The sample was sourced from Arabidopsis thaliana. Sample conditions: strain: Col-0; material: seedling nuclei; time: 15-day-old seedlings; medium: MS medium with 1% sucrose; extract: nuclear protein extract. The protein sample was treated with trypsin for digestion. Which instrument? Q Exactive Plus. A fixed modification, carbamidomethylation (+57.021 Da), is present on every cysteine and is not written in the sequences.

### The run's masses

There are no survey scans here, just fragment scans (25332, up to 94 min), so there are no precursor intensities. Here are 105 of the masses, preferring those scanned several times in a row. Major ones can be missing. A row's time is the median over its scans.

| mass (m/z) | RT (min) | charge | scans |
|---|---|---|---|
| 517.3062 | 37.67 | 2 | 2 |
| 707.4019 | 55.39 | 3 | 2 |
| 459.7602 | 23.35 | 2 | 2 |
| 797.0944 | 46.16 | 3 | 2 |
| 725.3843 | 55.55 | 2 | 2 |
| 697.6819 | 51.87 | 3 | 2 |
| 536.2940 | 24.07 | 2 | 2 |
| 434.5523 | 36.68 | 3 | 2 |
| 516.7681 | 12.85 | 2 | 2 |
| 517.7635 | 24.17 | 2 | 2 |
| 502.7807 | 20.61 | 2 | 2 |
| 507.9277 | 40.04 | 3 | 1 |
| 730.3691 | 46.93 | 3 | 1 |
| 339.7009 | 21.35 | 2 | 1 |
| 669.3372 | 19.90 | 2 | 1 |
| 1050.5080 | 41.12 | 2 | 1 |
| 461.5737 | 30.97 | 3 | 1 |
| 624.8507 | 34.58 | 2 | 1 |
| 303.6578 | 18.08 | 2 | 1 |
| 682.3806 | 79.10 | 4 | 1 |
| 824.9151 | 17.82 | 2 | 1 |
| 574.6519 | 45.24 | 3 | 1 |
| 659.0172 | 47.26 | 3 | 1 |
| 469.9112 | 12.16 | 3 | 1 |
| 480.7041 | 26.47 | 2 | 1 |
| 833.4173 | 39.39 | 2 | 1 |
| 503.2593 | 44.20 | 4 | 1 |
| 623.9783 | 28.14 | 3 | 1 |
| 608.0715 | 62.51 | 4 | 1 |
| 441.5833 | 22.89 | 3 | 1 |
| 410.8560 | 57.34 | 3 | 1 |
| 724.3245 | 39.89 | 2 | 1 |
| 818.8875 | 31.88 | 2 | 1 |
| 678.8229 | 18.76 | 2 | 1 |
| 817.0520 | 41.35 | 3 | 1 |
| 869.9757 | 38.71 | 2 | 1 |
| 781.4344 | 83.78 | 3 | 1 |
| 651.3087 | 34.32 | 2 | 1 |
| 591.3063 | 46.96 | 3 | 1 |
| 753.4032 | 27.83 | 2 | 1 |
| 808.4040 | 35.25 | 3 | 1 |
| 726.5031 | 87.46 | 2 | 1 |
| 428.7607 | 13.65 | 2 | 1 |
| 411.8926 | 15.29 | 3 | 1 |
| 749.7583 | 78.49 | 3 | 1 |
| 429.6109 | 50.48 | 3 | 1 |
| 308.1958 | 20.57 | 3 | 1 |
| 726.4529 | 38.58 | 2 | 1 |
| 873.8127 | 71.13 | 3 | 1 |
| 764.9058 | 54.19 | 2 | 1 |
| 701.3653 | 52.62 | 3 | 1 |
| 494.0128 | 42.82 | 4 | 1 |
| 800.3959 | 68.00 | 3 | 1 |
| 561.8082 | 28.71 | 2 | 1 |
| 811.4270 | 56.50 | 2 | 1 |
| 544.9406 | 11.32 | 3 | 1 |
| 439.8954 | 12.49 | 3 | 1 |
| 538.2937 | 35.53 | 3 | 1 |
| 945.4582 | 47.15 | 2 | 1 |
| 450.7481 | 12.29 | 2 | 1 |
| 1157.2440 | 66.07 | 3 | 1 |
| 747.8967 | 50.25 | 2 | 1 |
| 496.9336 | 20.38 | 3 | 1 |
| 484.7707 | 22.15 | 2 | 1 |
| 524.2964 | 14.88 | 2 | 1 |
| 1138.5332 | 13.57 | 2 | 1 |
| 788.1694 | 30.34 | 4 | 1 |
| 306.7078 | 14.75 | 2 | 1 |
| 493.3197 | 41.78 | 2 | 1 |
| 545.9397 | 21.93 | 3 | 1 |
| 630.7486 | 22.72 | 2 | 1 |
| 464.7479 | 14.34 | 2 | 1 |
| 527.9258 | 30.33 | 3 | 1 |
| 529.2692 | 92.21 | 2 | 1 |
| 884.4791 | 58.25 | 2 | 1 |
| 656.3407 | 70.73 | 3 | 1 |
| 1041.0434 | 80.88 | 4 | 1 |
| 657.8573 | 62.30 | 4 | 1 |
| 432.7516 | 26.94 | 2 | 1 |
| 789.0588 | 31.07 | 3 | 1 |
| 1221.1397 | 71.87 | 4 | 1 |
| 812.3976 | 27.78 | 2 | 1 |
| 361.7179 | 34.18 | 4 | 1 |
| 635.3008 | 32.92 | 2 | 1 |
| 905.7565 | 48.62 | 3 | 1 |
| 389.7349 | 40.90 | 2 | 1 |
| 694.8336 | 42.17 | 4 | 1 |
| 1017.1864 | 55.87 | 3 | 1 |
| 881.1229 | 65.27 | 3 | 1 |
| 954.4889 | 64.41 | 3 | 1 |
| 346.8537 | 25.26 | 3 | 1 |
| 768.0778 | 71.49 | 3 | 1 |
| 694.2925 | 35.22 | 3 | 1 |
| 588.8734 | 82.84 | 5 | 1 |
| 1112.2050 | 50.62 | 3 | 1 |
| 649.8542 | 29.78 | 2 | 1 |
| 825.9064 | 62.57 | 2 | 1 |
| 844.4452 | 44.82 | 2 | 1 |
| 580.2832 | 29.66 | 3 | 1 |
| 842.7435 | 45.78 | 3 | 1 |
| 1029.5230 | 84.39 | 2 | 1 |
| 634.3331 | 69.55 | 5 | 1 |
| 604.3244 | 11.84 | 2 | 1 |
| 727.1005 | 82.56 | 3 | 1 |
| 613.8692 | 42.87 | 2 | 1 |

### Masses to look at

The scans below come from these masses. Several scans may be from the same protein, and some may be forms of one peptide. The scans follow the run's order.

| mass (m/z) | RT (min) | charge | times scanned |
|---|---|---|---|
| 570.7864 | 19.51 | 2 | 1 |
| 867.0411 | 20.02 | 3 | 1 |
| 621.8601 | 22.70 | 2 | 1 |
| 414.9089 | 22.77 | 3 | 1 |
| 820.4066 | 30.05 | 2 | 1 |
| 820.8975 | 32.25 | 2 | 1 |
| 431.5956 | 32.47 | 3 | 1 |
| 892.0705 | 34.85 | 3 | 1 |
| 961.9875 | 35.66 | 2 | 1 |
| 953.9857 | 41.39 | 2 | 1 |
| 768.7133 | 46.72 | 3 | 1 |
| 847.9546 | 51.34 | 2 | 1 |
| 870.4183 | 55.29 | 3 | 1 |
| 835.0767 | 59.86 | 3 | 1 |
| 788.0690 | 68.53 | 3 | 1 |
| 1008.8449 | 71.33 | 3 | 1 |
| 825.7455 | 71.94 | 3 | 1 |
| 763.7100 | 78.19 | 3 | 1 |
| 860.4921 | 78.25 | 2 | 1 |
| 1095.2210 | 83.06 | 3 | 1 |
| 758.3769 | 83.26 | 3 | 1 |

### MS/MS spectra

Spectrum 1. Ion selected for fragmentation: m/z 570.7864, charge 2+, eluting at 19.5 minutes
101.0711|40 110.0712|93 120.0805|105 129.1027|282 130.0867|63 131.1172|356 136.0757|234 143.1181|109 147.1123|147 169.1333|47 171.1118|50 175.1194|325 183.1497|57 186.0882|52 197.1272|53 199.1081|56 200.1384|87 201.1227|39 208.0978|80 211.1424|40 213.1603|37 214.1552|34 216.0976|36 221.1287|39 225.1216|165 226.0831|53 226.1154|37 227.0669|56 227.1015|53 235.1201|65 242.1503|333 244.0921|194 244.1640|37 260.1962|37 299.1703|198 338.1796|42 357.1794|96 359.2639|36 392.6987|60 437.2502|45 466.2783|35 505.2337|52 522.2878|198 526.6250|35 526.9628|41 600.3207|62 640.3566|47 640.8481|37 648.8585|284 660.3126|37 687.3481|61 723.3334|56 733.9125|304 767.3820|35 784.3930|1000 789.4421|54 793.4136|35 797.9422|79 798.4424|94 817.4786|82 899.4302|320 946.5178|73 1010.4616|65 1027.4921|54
Proposed peptides:
1) IQDPSYVYR, 0.99
Fragment annotation:
m/z 101.0711: Imm-Q
m/z 136.0757: Imm-Y
m/z 175.1194: y1
m/z 214.1552: a2
m/z 216.0976: QD-CO internal
m/z 225.1216: b2-NH3
m/z 242.1503: b2
m/z 244.0921: QD internal
m/z 338.1796: y2
m/z 357.1794: b3
m/z 392.6987: y6^2+
m/z 437.2502: y3
m/z 505.2337: y8-H2O^2+
m/z 600.3207: y4
m/z 687.3481: y5
m/z 767.3820: y6-NH3
m/z 784.3930: y6
m/z 899.4302: y7
m/z 1010.4616: y8-NH3
m/z 1027.4921: y8

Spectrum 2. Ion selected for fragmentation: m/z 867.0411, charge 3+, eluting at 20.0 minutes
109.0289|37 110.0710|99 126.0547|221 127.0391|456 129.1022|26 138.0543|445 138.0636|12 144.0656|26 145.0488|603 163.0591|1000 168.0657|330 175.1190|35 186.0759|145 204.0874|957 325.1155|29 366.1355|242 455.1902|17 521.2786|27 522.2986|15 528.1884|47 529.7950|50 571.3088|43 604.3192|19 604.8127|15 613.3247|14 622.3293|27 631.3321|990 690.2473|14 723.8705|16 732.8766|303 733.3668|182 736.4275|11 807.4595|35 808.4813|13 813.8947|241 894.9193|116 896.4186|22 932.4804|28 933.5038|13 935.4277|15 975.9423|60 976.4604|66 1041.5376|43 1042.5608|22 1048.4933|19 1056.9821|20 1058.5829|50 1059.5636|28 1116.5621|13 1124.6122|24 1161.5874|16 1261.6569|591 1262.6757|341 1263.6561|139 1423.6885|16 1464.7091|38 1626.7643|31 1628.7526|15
Proposed peptides:
1) HN(HexNAc2Hex7)ATLSFIR, 0.90
Fragment annotation:
m/z 110.0710: Imm-H
m/z 138.0543: HexNAc fragment
m/z 144.0656: HexNAc fragment
m/z 168.0657: HexNAc-2H2O
m/z 175.1190: y1
m/z 186.0759: HexNAc-H2O
m/z 204.0874: HexNAc
m/z 366.1355: HexHexNAc
m/z 522.2986: y4
m/z 528.1884: Hex2HexNAc
m/z 529.7950: Y0^2+
m/z 631.3321: Y1^2+
m/z 732.8766: Y2^2+
m/z 736.4275: y6
m/z 807.4595: y7
m/z 813.8947: Y3^2+
m/z 894.9193: Y4^2+
m/z 975.9423: Y5^2+
m/z 1058.5829: Y0
m/z 1261.6569: Y1
m/z 1464.7091: Y2
m/z 1626.7643: Y3

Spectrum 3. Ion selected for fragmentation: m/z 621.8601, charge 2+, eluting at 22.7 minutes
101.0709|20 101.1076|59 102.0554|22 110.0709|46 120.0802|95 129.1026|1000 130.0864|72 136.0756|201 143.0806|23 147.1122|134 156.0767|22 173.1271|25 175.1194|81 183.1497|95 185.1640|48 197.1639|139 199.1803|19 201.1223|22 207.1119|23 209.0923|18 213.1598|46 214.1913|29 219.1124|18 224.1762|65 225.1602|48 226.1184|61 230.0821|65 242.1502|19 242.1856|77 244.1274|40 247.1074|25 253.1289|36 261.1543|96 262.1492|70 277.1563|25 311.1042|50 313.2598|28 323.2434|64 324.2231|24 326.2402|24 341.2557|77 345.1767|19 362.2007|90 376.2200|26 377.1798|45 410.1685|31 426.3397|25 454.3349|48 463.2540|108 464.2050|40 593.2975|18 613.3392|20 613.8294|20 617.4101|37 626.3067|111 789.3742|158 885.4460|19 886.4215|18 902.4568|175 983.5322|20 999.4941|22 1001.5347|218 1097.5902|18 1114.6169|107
Proposed peptides:
1) KLVLYYTTNK, 0.99
Fragment annotation:
m/z 101.1076: a1
m/z 129.1026: y1-H2O
m/z 130.0864: y1-NH3
m/z 136.0756: Imm-Y
m/z 147.1122: y1
m/z 185.1640: LV-CO internal
m/z 213.1598: LV internal
m/z 214.1913: a2
m/z 224.1762: b2-H2O
m/z 225.1602: b2-NH3
m/z 242.1856: b2
m/z 244.1274: y2-NH3
m/z 261.1543: y2
m/z 313.2598: a3
m/z 323.2434: b3-H2O
m/z 324.2231: b3-NH3
m/z 326.2402: LVL internal
m/z 341.2557: b3
m/z 345.1767: y3-NH3
m/z 362.2007: y3
m/z 376.2200: VLY internal
m/z 426.3397: a4
m/z 454.3349: b4
m/z 463.2540: y4
m/z 613.3392: parent-NH3^2+
m/z 617.4101: b5
m/z 626.3067: y5
m/z 789.3742: y6
m/z 885.4460: y7-NH3
m/z 902.4568: y7
m/z 983.5322: y8-H2O
m/z 1001.5347: y8
m/z 1097.5902: y9-NH3
m/z 1114.6169: y9

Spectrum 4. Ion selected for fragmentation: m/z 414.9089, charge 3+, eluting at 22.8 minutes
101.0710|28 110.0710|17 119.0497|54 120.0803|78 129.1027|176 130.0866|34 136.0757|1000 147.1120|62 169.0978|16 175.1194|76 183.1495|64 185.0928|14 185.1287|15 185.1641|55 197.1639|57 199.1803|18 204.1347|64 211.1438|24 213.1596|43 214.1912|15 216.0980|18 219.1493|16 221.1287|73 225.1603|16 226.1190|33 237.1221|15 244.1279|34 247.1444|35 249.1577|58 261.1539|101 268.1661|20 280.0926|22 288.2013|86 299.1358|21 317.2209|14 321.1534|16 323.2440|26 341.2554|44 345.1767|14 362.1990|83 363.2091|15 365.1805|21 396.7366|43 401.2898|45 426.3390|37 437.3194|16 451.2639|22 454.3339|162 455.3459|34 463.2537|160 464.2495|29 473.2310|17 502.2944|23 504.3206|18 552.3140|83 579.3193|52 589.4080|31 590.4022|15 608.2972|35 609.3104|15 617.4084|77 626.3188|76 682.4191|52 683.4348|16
The same neutral mass as scan 3, at another charge and at about the same time. Shared peaks include that scan's b3, b4, b5, y1, y2, y3, y4 and y5.
Proposed peptides:
1) KLVLYYTTNK, 0.99
Fragment annotation:
m/z 129.1027: y1-H2O
m/z 130.0866: y1-NH3
m/z 136.0757: Imm-Y
m/z 147.1120: y1
m/z 185.1641: LV-CO internal
m/z 213.1596: LV internal
m/z 214.1912: a2
m/z 216.0980: TN internal
m/z 225.1603: b2-NH3
m/z 244.1279: y2-NH3
m/z 261.1539: y2
m/z 323.2440: b3-H2O
m/z 341.2554: b3
m/z 345.1767: y3-NH3
m/z 362.1990: y3
m/z 437.3194: b4-NH3
m/z 454.3339: b4
m/z 463.2537: y4
m/z 589.4080: a5
m/z 608.2972: y5-H2O
m/z 617.4084: b5
m/z 626.3188: y5

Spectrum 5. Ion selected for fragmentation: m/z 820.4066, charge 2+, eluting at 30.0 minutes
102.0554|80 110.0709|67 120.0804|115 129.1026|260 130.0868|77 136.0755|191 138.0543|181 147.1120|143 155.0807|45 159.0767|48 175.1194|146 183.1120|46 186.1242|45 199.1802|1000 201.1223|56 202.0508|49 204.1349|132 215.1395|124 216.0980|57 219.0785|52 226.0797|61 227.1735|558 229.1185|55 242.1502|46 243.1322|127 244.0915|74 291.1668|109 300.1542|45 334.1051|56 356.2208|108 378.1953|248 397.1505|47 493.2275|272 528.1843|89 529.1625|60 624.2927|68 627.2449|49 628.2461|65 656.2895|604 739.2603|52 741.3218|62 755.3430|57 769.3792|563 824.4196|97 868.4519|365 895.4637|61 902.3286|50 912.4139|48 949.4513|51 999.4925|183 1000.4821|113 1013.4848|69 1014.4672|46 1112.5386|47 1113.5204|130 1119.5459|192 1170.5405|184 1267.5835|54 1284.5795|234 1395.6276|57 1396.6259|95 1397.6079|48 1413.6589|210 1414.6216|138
Proposed peptides:
1) ILENGNMVIYDSSGK, 0.99
Fragment annotation:
m/z 102.0554: Imm-E
m/z 129.1026: y1-H2O
m/z 130.0868: y1-NH3
m/z 136.0755: Imm-Y
m/z 147.1120: y1
m/z 186.1242: y2-H2O
m/z 199.1802: a2
m/z 204.1349: y2
m/z 215.1395: LE-CO internal
m/z 216.0980: EN-CO internal
m/z 227.1735: b2
m/z 243.1322: LE internal
m/z 244.0915: EN internal
m/z 291.1668: y3
m/z 356.2208: b3
m/z 378.1953: y4
m/z 493.2275: y5
m/z 624.2927: b6-NH3
m/z 656.2895: y6
m/z 755.3430: b7-NH3
m/z 769.3792: y7
m/z 868.4519: y8
m/z 999.4925: y9
m/z 1113.5204: y10
m/z 1170.5405: y11
m/z 1267.5835: y12-NH3
m/z 1284.5795: y12
m/z 1395.6276: y13-H2O
m/z 1396.6259: y13-NH3
m/z 1413.6589: y13

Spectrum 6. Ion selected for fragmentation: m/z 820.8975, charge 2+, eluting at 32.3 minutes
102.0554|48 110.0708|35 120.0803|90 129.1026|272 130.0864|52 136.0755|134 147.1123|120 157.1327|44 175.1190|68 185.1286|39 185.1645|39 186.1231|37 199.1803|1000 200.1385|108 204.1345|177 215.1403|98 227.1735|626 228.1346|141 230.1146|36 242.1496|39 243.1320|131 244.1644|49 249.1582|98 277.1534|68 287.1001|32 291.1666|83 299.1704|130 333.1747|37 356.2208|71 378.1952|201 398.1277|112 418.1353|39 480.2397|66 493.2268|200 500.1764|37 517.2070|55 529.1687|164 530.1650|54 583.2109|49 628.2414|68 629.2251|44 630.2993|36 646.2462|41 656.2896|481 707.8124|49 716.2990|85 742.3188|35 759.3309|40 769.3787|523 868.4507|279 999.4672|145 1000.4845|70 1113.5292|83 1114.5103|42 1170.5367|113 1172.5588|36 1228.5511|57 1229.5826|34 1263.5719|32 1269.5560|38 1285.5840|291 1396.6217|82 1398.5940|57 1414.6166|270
Compared with scan 5, this peptide measures about 0.98 Da heavier. Shared peaks include scan 5's y3, y4, y5, y6, y7, y8, y10 and y11. Shifted by that mass: that scan's y12 to 1285.5840, y13 to 1414.6166.
Proposed peptides:
1) ILEN(deam)GNMVIYDSSGK, 0.98
Fragment annotation:
m/z 102.0554: Imm-E
m/z 129.1026: y1-H2O
m/z 130.0864: y1-NH3
m/z 136.0755: Imm-Y
m/z 147.1123: y1
m/z 186.1231: y2-H2O
m/z 199.1803: a2
m/z 204.1345: y2
m/z 215.1403: LE-CO internal
m/z 227.1735: b2
m/z 243.1320: LE internal
m/z 249.1582: IY-CO internal
m/z 277.1534: IY internal
m/z 287.1001: N(deam)GN internal
m/z 291.1666: y3
m/z 356.2208: b3
m/z 378.1952: y4
m/z 493.2268: y5
m/z 656.2896: y6
m/z 707.8124: y13^2+
m/z 769.3787: y7
m/z 868.4507: y8
m/z 999.4672: y9
m/z 1113.5292: y10
m/z 1170.5367: y11
m/z 1263.5719: b11
m/z 1285.5840: y12
m/z 1396.6217: y13-H2O
m/z 1414.6166: y13

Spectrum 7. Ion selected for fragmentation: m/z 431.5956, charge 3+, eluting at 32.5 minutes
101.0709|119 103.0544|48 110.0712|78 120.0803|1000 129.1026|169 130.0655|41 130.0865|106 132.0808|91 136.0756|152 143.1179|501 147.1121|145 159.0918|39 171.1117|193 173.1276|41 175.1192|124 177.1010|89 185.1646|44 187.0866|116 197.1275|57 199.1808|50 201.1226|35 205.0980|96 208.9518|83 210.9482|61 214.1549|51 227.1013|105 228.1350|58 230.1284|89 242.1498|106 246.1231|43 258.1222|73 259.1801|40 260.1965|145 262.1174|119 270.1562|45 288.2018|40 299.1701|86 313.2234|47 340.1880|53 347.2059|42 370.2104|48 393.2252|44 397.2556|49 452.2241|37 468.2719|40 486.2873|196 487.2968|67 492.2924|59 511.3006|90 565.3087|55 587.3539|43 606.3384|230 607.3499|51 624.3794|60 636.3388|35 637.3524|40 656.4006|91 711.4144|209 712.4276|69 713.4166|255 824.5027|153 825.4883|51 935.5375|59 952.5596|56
Proposed peptides:
1) VAGIQLSINHLK, 0.99
Fragment annotation:
m/z 101.0709: Imm-Q
m/z 110.0712: Imm-H
m/z 129.1026: y1-H2O
m/z 130.0865: y1-NH3
m/z 143.1179: a2
m/z 147.1121: y1
m/z 171.1117: b2
m/z 228.1350: b3
m/z 242.1498: AGI internal
m/z 260.1965: y2
m/z 299.1701: GIQ internal
m/z 347.2059: y6-H2O^2+
m/z 370.2104: AGIQ internal
m/z 397.2556: y3
m/z 452.2241: SINH internal
m/z 468.2719: y8-NH3^2+
m/z 511.3006: y4
m/z 607.3499: y5-NH3
m/z 624.3794: y5
m/z 711.4144: y6
m/z 824.5027: y7
m/z 935.5375: y8-NH3
m/z 952.5596: y8

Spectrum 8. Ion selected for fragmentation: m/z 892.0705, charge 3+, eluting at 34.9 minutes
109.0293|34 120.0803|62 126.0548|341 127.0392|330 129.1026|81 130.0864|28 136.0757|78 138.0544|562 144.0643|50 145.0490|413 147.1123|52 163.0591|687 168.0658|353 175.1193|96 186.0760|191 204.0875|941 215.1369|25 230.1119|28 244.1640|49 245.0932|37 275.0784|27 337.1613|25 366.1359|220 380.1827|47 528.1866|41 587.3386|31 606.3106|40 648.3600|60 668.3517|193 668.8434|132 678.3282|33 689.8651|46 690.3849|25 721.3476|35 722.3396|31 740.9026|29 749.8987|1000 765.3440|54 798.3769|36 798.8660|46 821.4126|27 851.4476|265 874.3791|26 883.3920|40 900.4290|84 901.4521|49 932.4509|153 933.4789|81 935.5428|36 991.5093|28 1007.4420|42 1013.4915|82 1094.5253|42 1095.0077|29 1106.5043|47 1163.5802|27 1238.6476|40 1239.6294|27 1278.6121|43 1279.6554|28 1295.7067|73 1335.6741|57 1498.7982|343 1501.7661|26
Proposed peptides:
1) FN(HexNAc2Hex6)VSTFLSRPK, 0.90
Fragment annotation:
m/z 120.0803: Imm-F
m/z 129.1026: y1-H2O
m/z 130.0864: y1-NH3
m/z 138.0544: HexNAc fragment
m/z 144.0643: HexNAc fragment
m/z 147.1123: y1
m/z 168.0658: HexNAc-2H2O
m/z 186.0760: HexNAc-H2O
m/z 204.0875: HexNAc
m/z 244.1640: y2
m/z 245.0932: b2-NH3
m/z 366.1359: HexHexNAc
m/z 528.1866: Hex2HexNAc
m/z 648.3600: Y0^2+
m/z 678.3282: b6-H2O
m/z 749.8987: Y1^2+
m/z 851.4476: Y2^2+
m/z 932.4509: Y3^2+
m/z 935.5428: y8
m/z 1013.4915: Y4^2+
m/z 1094.5253: Y5^2+
m/z 1295.7067: Y0
m/z 1498.7982: Y1

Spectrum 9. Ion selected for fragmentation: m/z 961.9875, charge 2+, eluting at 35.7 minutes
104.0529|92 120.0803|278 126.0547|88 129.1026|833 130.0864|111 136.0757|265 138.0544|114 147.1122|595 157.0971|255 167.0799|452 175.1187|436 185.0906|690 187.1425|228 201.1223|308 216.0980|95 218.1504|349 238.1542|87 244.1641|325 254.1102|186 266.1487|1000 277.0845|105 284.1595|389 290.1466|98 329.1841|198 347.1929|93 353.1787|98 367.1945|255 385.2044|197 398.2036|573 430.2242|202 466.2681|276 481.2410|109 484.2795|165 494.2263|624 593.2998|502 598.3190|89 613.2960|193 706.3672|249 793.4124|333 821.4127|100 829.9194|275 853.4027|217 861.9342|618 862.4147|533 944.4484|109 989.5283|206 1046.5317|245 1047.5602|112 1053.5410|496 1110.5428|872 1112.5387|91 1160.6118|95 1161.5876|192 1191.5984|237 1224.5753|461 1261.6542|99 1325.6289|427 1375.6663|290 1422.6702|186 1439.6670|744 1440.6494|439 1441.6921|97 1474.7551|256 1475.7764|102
Proposed peptides:
1) LSPSVNTNGPYSLVM(ox)EAK, 0.99
Fragment annotation:
m/z 104.0529: Imm-M
m/z 129.1026: y1-H2O
m/z 130.0864: y1-NH3
m/z 136.0757: Imm-Y
m/z 147.1122: y1
m/z 157.0971: SP-CO internal
m/z 167.0799: SP-H2O internal
m/z 185.0906: SP internal
m/z 201.1223: b2
m/z 216.0980: NT internal
m/z 218.1504: y2
m/z 266.1487: PSV-H2O internal
m/z 277.0845: M(ox)E internal
m/z 284.1595: PSV internal
m/z 329.1841: y3-H2O
m/z 347.1929: y3
m/z 367.1945: b4-H2O
m/z 385.2044: b4
m/z 398.2036: PSVN internal
m/z 466.2681: b5-H2O
m/z 484.2795: b5
m/z 494.2263: y4
m/z 593.2998: y5
m/z 598.3190: b6
m/z 613.2960: PSVNTN internal
m/z 706.3672: y6
m/z 793.4124: y7
m/z 829.9194: y16-CH4SO^2+
m/z 853.4027: b9-NH3
m/z 861.9342: y16^2+
m/z 989.5283: y9-CH4SO
m/z 1053.5410: y9
m/z 1110.5428: y10
m/z 1112.5387: b11-H2O
m/z 1224.5753: y11
m/z 1325.6289: y12
m/z 1422.6702: y13-NH3
m/z 1439.6670: y13
m/z 1474.7551: y14-CH4SO

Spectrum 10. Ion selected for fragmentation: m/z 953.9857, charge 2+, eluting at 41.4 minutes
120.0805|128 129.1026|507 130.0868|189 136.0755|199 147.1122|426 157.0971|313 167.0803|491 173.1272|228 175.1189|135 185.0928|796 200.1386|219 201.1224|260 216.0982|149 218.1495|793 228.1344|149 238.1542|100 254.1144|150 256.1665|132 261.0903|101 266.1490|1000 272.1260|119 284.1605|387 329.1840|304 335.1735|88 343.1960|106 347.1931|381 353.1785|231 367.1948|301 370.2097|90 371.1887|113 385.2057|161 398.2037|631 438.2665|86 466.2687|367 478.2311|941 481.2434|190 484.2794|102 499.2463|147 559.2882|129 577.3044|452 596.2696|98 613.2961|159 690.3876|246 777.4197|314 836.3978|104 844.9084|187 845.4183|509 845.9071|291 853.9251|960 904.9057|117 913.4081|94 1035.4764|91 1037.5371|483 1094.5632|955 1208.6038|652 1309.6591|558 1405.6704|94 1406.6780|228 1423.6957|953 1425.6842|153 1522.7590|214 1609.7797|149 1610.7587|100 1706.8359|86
Against scan 9, this peptide measures about 16.00 Da lighter. The peaks in common include that scan's b2, b4, b5, y1, y2 and y3. Moved by the same mass: scan 9's y4 to 478.2311, y5 to 577.3044, y7 to 777.4197, y9 to 1037.5371, y10 to 1094.5632.
Proposed peptides:
1) LSPSVNTNGPYSLVMEAK, 0.99
Fragment annotation:
m/z 129.1026: y1-H2O
m/z 130.0868: y1-NH3
m/z 136.0755: Imm-Y
m/z 147.1122: y1
m/z 157.0971: SP-CO internal
m/z 167.0803: SP-H2O internal
m/z 173.1272: a2
m/z 185.0928: SP internal
m/z 200.1386: y2-H2O
m/z 201.1224: b2
m/z 216.0982: NT internal
m/z 218.1495: y2
m/z 254.1144: SPS-H2O internal
m/z 261.0903: ME internal
m/z 266.1490: PSV-H2O internal
m/z 272.1260: SPS internal
m/z 284.1605: PSV internal
m/z 329.1840: y3-H2O
m/z 347.1931: y3
m/z 367.1948: b4-H2O
m/z 385.2057: b4
m/z 398.2037: PSVN internal
m/z 466.2687: b5-H2O
m/z 478.2311: y4
m/z 484.2794: b5
m/z 559.2882: y5-H2O
m/z 577.3044: y5
m/z 613.2961: PSVNTN internal
m/z 690.3876: y6
m/z 777.4197: y7
m/z 844.9084: y16-H2O^2+
m/z 845.4183: y16-NH3^2+
m/z 853.9251: y16^2+
m/z 1037.5371: y9
m/z 1094.5632: y10
m/z 1208.6038: y11
m/z 1309.6591: y12
m/z 1405.6704: y13-H2O
m/z 1406.6780: y13-NH3
m/z 1423.6957: y13
m/z 1522.7590: y14
m/z 1609.7797: y15
m/z 1706.8359: y16

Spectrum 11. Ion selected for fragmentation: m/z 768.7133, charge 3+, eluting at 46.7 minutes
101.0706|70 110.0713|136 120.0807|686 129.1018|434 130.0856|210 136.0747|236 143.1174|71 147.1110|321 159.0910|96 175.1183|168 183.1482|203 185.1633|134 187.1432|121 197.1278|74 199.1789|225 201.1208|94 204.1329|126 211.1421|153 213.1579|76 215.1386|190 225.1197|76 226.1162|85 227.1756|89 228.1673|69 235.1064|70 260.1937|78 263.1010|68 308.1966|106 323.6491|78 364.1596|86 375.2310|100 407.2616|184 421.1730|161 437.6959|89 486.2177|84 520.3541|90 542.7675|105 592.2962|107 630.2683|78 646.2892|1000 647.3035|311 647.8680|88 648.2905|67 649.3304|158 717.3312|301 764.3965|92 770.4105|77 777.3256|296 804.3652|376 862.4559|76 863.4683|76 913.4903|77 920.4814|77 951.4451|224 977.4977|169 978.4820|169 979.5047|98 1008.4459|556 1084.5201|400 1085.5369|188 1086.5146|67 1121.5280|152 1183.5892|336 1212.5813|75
Proposed peptides:
1) FKDGDDVPPLVIGFSAPQGCGK, 0.99
Fragment annotation:
m/z 101.0706: Imm-Q
m/z 120.0807: Imm-F
m/z 129.1018: y1-H2O
m/z 130.0856: y1-NH3
m/z 147.1110: y1
m/z 183.1482: PL-CO internal
m/z 185.1633: LV-CO internal
m/z 197.1278: VP internal
m/z 204.1329: y2
m/z 211.1421: PL internal
m/z 213.1579: LV internal
m/z 226.1162: PQ internal
m/z 235.1064: FS internal
m/z 323.6491: y6^2+
m/z 364.1596: y3
m/z 407.2616: VPPL internal
m/z 437.6959: b8^2+
m/z 486.2177: b9^2+
m/z 542.7675: b10^2+
m/z 592.2962: b11^2+
m/z 646.2892: y6
m/z 717.3312: y7
m/z 764.3965: y15^2+
m/z 777.3256: b7
m/z 804.3652: y8
m/z 1008.4459: y10
m/z 1084.5201: b10
m/z 1121.5280: y11
m/z 1183.5892: b11

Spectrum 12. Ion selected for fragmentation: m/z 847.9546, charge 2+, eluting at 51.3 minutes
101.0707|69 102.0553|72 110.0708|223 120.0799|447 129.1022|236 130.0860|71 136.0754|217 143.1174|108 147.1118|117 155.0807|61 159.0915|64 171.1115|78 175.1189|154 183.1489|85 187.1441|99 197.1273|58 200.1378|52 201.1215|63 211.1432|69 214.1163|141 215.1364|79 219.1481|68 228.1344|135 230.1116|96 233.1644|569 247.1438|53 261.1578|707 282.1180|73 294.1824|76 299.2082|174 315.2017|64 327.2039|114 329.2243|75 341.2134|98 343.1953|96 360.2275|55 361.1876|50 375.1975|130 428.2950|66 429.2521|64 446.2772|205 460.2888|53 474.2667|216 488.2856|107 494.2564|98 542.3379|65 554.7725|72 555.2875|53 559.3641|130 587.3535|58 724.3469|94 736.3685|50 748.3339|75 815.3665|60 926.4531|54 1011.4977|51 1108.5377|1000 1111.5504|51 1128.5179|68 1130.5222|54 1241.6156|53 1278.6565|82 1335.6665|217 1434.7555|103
Proposed peptides:
1) IFVGGLPSSITEAEFK, 0.99
Fragment annotation:
m/z 102.0553: Imm-E
m/z 120.0799: Imm-F
m/z 129.1022: y1-H2O
m/z 130.0860: y1-NH3
m/z 143.1174: GL-CO internal
m/z 147.1118: y1
m/z 171.1115: GL internal
m/z 183.1489: LP-CO internal
m/z 187.1441: IT-CO internal
m/z 197.1273: IT-H2O internal
m/z 201.1215: SI internal
m/z 211.1432: LP internal
m/z 214.1163: VGG internal
m/z 215.1364: IT internal
m/z 219.1481: FV-CO internal
m/z 228.1344: GGL internal
m/z 233.1644: a2
m/z 247.1438: FV internal
m/z 261.1578: b2
m/z 294.1824: y2
m/z 360.2275: b3
m/z 361.1876: FVGG internal
m/z 474.2667: b5
m/z 494.2564: y4
m/z 554.7725: y10^2+
m/z 587.3535: b6
m/z 724.3469: y6
m/z 1011.4977: y9
m/z 1108.5377: y10
m/z 1278.6565: y12
m/z 1335.6665: y13
m/z 1434.7555: y14

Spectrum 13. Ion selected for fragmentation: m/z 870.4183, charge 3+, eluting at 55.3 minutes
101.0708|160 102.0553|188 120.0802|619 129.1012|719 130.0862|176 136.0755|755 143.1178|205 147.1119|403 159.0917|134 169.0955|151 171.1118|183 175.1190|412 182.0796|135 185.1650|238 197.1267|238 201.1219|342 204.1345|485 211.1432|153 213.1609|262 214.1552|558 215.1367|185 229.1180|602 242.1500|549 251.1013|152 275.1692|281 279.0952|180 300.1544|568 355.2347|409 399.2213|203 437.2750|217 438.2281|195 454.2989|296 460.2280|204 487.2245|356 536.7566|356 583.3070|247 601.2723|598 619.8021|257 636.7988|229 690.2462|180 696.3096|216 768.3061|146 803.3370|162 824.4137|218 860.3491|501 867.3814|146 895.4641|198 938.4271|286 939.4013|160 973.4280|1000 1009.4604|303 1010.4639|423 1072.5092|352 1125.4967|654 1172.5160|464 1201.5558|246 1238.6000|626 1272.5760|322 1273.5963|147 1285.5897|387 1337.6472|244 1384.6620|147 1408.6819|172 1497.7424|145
Proposed peptides:
1) CREEDLGLVEAVLDDAKEEYAGK, 0.99
Fragment annotation:
m/z 102.0553: Imm-E
m/z 129.1012: y1-H2O
m/z 130.0862: y1-NH3
m/z 136.0755: Imm-Y
m/z 143.1178: LG-CO internal
m/z 147.1119: y1
m/z 171.1118: LG internal
m/z 201.1219: DL-CO internal
m/z 204.1345: y2
m/z 229.1180: DL internal
m/z 275.1692: y3
m/z 300.1544: VEA internal
m/z 399.2213: DLGL internal
m/z 438.2281: y4
m/z 487.2245: b8^2+
m/z 536.7566: b9^2+
m/z 601.2723: b10^2+
m/z 619.8021: y11^2+
m/z 636.7988: b11^2+
m/z 690.2462: b5
m/z 696.3096: y6
m/z 803.3370: b6
m/z 824.4137: y7
m/z 860.3491: b7
m/z 895.4641: y8
m/z 973.4280: b8
m/z 1010.4639: y9
m/z 1072.5092: b9
m/z 1125.4967: y10
m/z 1201.5558: b10
m/z 1238.6000: y11
m/z 1272.5760: b11
m/z 1337.6472: y12
m/z 1408.6819: y13

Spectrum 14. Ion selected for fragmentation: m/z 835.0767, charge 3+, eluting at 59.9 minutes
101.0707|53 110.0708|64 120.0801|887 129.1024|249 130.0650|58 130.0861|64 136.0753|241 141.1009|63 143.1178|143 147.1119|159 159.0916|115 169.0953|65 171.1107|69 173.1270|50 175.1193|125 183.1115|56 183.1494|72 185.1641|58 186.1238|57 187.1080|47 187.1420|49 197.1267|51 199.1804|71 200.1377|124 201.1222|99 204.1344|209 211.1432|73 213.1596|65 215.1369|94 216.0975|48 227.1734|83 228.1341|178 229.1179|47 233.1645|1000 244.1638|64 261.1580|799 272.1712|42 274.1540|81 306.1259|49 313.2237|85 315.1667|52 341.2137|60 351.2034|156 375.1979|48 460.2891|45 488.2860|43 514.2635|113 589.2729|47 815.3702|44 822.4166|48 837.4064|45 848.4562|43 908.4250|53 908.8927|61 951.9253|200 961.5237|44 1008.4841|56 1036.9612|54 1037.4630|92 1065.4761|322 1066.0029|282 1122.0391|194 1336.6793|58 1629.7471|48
Proposed peptides:
1) LFIGGISWDTDEERLQEYFGK, 0.99
Fragment annotation:
m/z 101.0707: Imm-Q
m/z 120.0801: Imm-F
m/z 129.1024: y1-H2O
m/z 130.0861: y1-NH3
m/z 136.0753: Imm-Y
m/z 143.1178: IG-CO internal
m/z 147.1119: y1
m/z 159.0916: Imm-W
m/z 171.1107: IG internal
m/z 173.1270: IS-CO internal
m/z 183.1115: IS-H2O internal
m/z 186.1238: y2-H2O
m/z 187.1080: y2-NH3
m/z 201.1222: IS internal
m/z 204.1344: y2
m/z 228.1341: IGG internal
m/z 233.1645: a2
m/z 261.1580: b2
m/z 315.1667: GGIS internal
m/z 351.2034: y3
m/z 460.2891: a5
m/z 488.2860: b5
m/z 514.2635: y4
m/z 815.3702: y13^2+
m/z 908.4250: y14^2+
m/z 951.9253: y15^2+
m/z 1008.4841: y16^2+
m/z 1036.9612: y17^2+
m/z 1037.4630: y17^2+ 13C
m/z 1065.4761: y18^2+
m/z 1122.0391: y19^2+
m/z 1629.7471: y13

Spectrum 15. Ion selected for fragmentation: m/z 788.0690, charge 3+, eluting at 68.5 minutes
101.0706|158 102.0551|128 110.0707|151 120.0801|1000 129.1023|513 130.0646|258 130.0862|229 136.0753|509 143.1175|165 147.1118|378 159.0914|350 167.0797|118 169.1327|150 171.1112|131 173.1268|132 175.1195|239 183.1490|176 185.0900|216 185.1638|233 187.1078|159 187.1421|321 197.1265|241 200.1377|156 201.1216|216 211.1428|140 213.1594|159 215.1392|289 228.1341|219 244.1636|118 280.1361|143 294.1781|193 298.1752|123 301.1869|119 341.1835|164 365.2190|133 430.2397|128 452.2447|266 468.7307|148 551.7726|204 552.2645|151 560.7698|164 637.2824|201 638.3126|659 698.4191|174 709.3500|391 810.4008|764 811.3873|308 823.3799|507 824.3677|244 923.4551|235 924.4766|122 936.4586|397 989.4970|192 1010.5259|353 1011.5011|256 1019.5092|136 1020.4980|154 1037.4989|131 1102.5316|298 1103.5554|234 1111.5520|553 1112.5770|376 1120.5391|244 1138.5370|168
Proposed peptides:
1) AAHLEDWITTITSLTAGESAFK, 0.99
Fragment annotation:
m/z 102.0551: Imm-E
m/z 110.0707: Imm-H
m/z 120.0801: Imm-F
m/z 129.1023: y1-H2O
m/z 130.0862: y1-NH3
m/z 147.1118: y1
m/z 159.0914: Imm-W
m/z 173.1268: SL-CO internal
m/z 187.1421: IT-CO internal
m/z 197.1265: IT-H2O internal
m/z 201.1216: SL internal
m/z 215.1392: IT internal
m/z 280.1361: b3
m/z 294.1781: y2
m/z 365.2190: y3
m/z 452.2447: y4
m/z 468.7307: b8^2+
m/z 560.7698: b10-H2O^2+
m/z 637.2824: b6
m/z 638.3126: y6
m/z 709.3500: y7
m/z 810.4008: y8
m/z 823.3799: b7
m/z 936.4586: b8
m/z 1010.5259: y10
m/z 1019.5092: b9-H2O
m/z 1037.4989: b9
m/z 1111.5520: y11
m/z 1120.5391: b10-H2O
m/z 1138.5370: b10

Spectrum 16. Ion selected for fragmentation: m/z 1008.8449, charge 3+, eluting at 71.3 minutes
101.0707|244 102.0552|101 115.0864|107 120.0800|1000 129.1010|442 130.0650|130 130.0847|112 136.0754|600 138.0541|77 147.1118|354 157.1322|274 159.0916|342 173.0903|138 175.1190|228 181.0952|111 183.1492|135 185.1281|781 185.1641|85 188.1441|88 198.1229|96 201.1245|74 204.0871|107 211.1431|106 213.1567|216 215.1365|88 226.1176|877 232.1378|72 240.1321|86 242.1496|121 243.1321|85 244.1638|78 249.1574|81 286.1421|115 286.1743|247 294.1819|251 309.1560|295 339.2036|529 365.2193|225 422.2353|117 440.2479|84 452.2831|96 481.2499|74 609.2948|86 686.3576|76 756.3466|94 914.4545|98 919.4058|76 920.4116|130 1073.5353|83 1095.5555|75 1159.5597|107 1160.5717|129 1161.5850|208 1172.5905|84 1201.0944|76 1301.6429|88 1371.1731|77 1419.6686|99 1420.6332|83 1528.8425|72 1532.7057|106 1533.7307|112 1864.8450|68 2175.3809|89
Proposed peptides:
1) IATPQIIM(ox)NYAFLLEENKYFEDAFK, 0.99
Fragment annotation:
m/z 101.0707: Imm-Q
m/z 102.0552: Imm-E
m/z 120.0800: Imm-F
m/z 129.1010: y1-H2O
m/z 130.0847: y1-NH3
m/z 136.0754: Imm-Y
m/z 147.1118: y1
m/z 157.1322: a2
m/z 185.1281: b2
m/z 286.1743: b3
m/z 294.1819: y2
m/z 339.2036: PQI internal
m/z 365.2193: y3
m/z 440.2479: TPQI internal
m/z 452.2831: PQII internal
m/z 609.2948: y5
m/z 756.3466: y6
m/z 919.4058: y7
m/z 1161.5850: b10
m/z 1201.0944: y19^2+
m/z 1419.6686: y11
m/z 1532.7057: y12

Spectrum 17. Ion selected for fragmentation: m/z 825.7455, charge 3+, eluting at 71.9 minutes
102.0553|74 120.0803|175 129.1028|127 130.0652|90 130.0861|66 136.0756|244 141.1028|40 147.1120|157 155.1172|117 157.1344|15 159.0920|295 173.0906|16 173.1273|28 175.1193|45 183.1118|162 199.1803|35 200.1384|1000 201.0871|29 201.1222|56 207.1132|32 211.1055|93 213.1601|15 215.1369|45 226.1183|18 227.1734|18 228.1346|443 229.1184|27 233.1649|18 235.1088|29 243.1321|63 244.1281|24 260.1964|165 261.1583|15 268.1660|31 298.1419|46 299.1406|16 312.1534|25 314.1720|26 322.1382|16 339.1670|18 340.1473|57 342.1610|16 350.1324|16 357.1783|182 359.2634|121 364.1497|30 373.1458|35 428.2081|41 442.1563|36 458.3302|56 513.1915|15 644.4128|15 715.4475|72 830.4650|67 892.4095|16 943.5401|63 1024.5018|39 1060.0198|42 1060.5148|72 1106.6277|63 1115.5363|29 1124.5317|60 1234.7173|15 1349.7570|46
Proposed peptides:
1) NLEAYYDAWDKYIDAWVVIK, 0.99
Fragment annotation:
m/z 102.0553: Imm-E
m/z 129.1028: y1-H2O
m/z 130.0861: y1-NH3
m/z 136.0756: Imm-Y
m/z 147.1120: y1
m/z 159.0920: Imm-W
m/z 173.0906: EA-CO internal
m/z 200.1384: a2
m/z 201.0871: EA internal
m/z 201.1222: ID-CO internal
m/z 207.1132: AY-CO internal
m/z 211.1055: b2-NH3
m/z 213.1601: VI internal
m/z 215.1369: LE-CO internal
m/z 228.1346: b2
m/z 229.1184: ID internal
m/z 235.1088: AY internal
m/z 243.1321: LE internal
m/z 244.1281: DK internal
m/z 260.1964: y2
m/z 314.1720: LEA internal
m/z 339.1670: b3-H2O
m/z 340.1473: b3-NH3
m/z 350.1324: YDA internal
m/z 357.1783: b3
m/z 359.2634: y3
m/z 364.1497: EAY internal
m/z 373.1458: DAW internal
m/z 428.2081: b4
m/z 442.1563: YYD internal
m/z 458.3302: y4
m/z 644.4128: y5
m/z 715.4475: y6
m/z 830.4650: y7
m/z 1024.5018: y16^2+
m/z 1060.0198: y17^2+
m/z 1060.5148: y17^2+ 13C
m/z 1106.6277: y9
m/z 1115.5363: y18-H2O^2+
m/z 1124.5317: y18^2+
m/z 1234.7173: y10
m/z 1349.7570: y11

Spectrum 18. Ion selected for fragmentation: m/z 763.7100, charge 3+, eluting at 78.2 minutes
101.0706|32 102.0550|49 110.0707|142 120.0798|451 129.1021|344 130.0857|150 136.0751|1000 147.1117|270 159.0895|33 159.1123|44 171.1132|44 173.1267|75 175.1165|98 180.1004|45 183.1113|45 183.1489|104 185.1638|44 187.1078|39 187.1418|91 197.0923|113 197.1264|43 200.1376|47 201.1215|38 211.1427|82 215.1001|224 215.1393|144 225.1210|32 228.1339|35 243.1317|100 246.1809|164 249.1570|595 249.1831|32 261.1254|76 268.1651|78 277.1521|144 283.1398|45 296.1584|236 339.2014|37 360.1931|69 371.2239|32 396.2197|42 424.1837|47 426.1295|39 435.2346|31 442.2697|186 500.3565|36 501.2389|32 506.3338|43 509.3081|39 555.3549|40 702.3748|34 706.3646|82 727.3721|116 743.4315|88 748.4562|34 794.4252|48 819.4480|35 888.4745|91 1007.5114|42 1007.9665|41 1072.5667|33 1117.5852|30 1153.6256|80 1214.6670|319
Proposed peptides:
1) YLM(ox)YDPSHIEEFIEFLVK, 0.99
Fragment annotation:
m/z 102.0550: Imm-E
m/z 110.0707: Imm-H
m/z 120.0798: Imm-F
m/z 129.1021: y1-H2O
m/z 130.0857: y1-NH3
m/z 136.0751: Imm-Y
m/z 147.1117: y1
m/z 215.1393: IE-CO internal
m/z 225.1210: IE-H2O internal
m/z 243.1317: IE internal
m/z 246.1809: y2
m/z 249.1570: a2
m/z 261.1254: LM(ox) internal
m/z 277.1521: b2
m/z 424.1837: b3
m/z 426.1295: M(ox)YD internal
m/z 435.2346: PSHI internal
m/z 506.3338: y4
m/z 702.3748: y11^2+
m/z 748.4562: y6
m/z 794.4252: y13^2+
m/z 1153.6256: y9

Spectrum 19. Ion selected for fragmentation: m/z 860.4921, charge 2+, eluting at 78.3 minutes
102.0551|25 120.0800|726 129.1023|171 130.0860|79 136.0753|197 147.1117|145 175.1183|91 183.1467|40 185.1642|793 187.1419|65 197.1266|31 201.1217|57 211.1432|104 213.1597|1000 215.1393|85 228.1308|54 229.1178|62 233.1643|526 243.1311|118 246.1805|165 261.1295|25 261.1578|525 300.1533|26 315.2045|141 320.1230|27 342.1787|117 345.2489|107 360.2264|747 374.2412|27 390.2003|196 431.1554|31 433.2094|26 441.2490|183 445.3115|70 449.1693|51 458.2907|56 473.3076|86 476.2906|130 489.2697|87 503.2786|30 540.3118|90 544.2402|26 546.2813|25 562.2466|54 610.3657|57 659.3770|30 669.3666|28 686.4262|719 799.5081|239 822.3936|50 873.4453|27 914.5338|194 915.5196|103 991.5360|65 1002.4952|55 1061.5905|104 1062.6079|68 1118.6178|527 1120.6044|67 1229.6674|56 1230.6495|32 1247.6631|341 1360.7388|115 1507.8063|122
Proposed peptides:
1) VIFLEGFDIPLMVVK, 0.99
Fragment annotation:
m/z 102.0551: Imm-E
m/z 120.0800: Imm-F
m/z 129.1023: y1-H2O
m/z 130.0860: y1-NH3
m/z 147.1117: y1
m/z 183.1467: IP-CO internal
m/z 185.1642: a2
m/z 201.1217: DI-CO internal
m/z 211.1432: IP internal
m/z 213.1597: b2
m/z 215.1393: LE-CO internal
m/z 229.1178: DI internal
m/z 233.1643: IF-CO internal
m/z 243.1311: LE internal
m/z 246.1805: y2
m/z 261.1578: IF internal
m/z 300.1533: LEG internal
m/z 320.1230: GFD internal
m/z 345.2489: y3
m/z 360.2264: b3
m/z 374.2412: IFL internal
m/z 390.2003: FLE internal
m/z 433.2094: GFDI internal
m/z 441.2490: PLMV internal
m/z 473.3076: b4
m/z 476.2906: y4
m/z 659.3770: b6
m/z 686.4262: y6
m/z 799.5081: y7
m/z 914.5338: y8
m/z 1061.5905: y9
m/z 1118.6178: y10
m/z 1229.6674: y11-H2O
m/z 1230.6495: y11-NH3
m/z 1247.6631: y11
m/z 1360.7388: y12
m/z 1507.8063: y13

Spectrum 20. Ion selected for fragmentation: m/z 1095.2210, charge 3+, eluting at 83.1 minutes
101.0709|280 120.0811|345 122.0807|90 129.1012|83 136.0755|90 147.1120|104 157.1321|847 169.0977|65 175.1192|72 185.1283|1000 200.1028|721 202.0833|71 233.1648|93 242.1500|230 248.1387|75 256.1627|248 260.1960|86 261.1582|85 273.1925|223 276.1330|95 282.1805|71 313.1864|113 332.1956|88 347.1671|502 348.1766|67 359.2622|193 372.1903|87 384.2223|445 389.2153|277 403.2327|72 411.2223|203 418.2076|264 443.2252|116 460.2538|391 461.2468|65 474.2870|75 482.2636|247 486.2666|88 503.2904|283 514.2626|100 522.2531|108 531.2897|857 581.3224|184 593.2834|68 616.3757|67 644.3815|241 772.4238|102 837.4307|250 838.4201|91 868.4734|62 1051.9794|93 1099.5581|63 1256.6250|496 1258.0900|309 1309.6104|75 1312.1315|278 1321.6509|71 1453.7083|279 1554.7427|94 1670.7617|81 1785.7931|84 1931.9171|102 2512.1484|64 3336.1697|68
Proposed peptides:
1) AIAQFIQPALEAVFDDTPKEFDSFEDVLK, 0.99
Fragment annotation:
m/z 101.0709: Imm-Q
m/z 120.0811: Imm-F
m/z 129.1012: y1-H2O
m/z 147.1120: y1
m/z 157.1321: a2
m/z 169.0977: PA internal
m/z 185.1283: b2
m/z 200.1028: AQ internal
m/z 233.1648: FI-CO internal
m/z 242.1500: IQ internal
m/z 248.1387: QF-CO internal
m/z 256.1627: b3
m/z 260.1960: y2
m/z 261.1582: FI internal
m/z 276.1330: QF internal
m/z 282.1805: PAL internal
m/z 313.1864: IAQ internal
m/z 347.1671: AQF internal
m/z 359.2622: y3
m/z 384.2223: b4
m/z 389.2153: QFI internal
m/z 411.2223: PALE internal
m/z 460.2538: IAQF internal
m/z 474.2870: y4
m/z 486.2666: FIQP internal
m/z 514.2626: b5-NH3
m/z 531.2897: b5
m/z 581.3224: PALEAV internal
m/z 616.3757: a6
m/z 644.3815: b6
m/z 772.4238: b7
m/z 837.4307: y7
m/z 1256.6250: y22^2+
m/z 1312.1315: y23-NH3^2+
m/z 1453.7083: y12
m/z 1554.7427: y13
m/z 1931.9171: y16

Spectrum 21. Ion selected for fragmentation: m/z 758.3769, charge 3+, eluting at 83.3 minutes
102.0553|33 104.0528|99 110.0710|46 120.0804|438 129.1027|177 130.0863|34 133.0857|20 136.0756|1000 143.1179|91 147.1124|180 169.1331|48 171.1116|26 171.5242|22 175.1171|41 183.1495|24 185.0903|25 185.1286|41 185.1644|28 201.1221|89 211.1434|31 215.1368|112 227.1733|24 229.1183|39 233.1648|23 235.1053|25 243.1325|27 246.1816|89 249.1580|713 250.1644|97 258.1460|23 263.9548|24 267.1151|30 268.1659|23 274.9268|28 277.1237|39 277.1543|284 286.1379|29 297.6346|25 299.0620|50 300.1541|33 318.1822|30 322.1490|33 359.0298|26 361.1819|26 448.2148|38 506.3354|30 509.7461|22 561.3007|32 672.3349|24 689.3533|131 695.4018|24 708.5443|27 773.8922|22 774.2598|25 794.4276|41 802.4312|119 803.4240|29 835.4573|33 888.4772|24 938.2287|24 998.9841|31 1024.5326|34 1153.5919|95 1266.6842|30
Against scan 18, the neutral mass is about 16.00 Da lighter. Recurring here: that scan's b2, y1, y2, y4 and y13^2+.
Proposed peptides:
1) YLMYDPSHIEEFIEFLVK, 0.90
Fragment annotation:
m/z 102.0553: Imm-E
m/z 104.0528: Imm-M
m/z 110.0710: Imm-H
m/z 120.0804: Imm-F
m/z 129.1027: y1-H2O
m/z 130.0863: y1-NH3
m/z 136.0756: Imm-Y
m/z 147.1124: y1
m/z 185.0903: PS internal
m/z 215.1368: IE-CO internal
m/z 243.1325: IE internal
m/z 246.1816: y2
m/z 249.1580: a2
m/z 277.1543: b2
m/z 322.1490: PSH internal
m/z 506.3354: y4
m/z 794.4276: y13^2+
m/z 998.9841: y16^2+
m/z 1153.5919: y9
m/z 1266.6842: y10

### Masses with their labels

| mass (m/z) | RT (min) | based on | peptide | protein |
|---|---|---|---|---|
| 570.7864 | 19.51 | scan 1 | IQDPSYVYR | GLYK |
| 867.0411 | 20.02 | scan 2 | HN(HexNAc2Hex7)ATLSFIR | At1g78850 (or a close relative) |
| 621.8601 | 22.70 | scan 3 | KLVLYYTTNK | At1g78850 (or a close relative) |
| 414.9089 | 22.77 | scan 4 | KLVLYYTTNK | At1g78850 (or a close relative) |
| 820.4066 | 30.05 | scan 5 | ILENGNMVIYDSSGK | At1g78850 |
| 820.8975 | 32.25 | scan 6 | ILEN(deam)GNMVIYDSSGK | At1g78850 |
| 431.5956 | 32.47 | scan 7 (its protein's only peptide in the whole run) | VAGIQLSINHLK | DHNAT1 (rests on one peptide) |
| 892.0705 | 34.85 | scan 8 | FN(HexNAc2Hex6)VSTFLSRPK | At1g78850 (or a close relative) |
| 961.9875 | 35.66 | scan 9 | LSPSVNTNGPYSLVM(ox)EAK | At1g78850 |
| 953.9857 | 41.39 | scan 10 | LSPSVNTNGPYSLVMEAK | At1g78850 |
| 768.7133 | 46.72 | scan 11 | FKDGDDVPPLVIGFSAPQGCGK | GLYK |
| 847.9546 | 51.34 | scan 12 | IFVGGLPSSITEAEFK | HnRNP-like protein (Q9SU99) |
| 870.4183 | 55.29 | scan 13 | CREEDLGLVEAVLDDAKEEYAGK | VHA-E1 |
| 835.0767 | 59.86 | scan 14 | LFIGGISWDTDEERLQEYFGK | HnRNP-like protein (Q9SU99) |
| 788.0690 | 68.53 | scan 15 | AAHLEDWITTITSLTAGESAFK | LOX1 |
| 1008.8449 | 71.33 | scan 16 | IATPQIIM(ox)NYAFLLEENKYFEDAFK | Uncharacterized protein (A0A178ULT4) |
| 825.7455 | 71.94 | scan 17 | NLEAYYDAWDKYIDAWVVIK | GLYK |
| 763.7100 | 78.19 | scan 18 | YLM(ox)YDPSHIEEFIEFLVK | Uncharacterized protein (A0A178ULT4) |
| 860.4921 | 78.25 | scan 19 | VIFLEGFDIPLMVVK | EMB1027 |
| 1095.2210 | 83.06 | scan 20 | AIAQFIQPALEAVFDDTPKEFDSFEDVLK | LOX1 |
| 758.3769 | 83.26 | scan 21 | YLMYDPSHIEEFIEFLVK | Uncharacterized protein (A0A178ULT4) |

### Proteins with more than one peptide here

- Scans 1, 11 and 17: 3 peptides of D-glycerate 3-kinase, chloroplastic (GLYK, Q944I4). These scans cover residues 200-221 and 360-388 of its 456 residues.
- Scans 2, 3, 4, 5, 6, 8, 9 and 10: 5 peptides of EP1-like glycoprotein 3 (At1g78850, Q9ZVA4). These scans cover residues 138-152, 183-210 and 257-276 of its 441 residues. 3 of the peptides could also come from a close relative.
- Scans 12 and 14: 2 peptides of HnRNP-like protein (At4g26650, Q9SU99). These scans cover residues 10-30 and 117-132 of its 524 residues.
- Scans 15 and 20: 2 peptides of Linoleate 9S-lipoxygenase 1 (LOX1, Q06327). These scans cover residues 77-98 and 279-307 of its 859 residues.
- Scans 16, 18 and 21: 2 peptides of Uncharacterized protein (At5g28740, A0A178ULT4). These scans cover residues 165-182 and 546-570 of its 917 residues.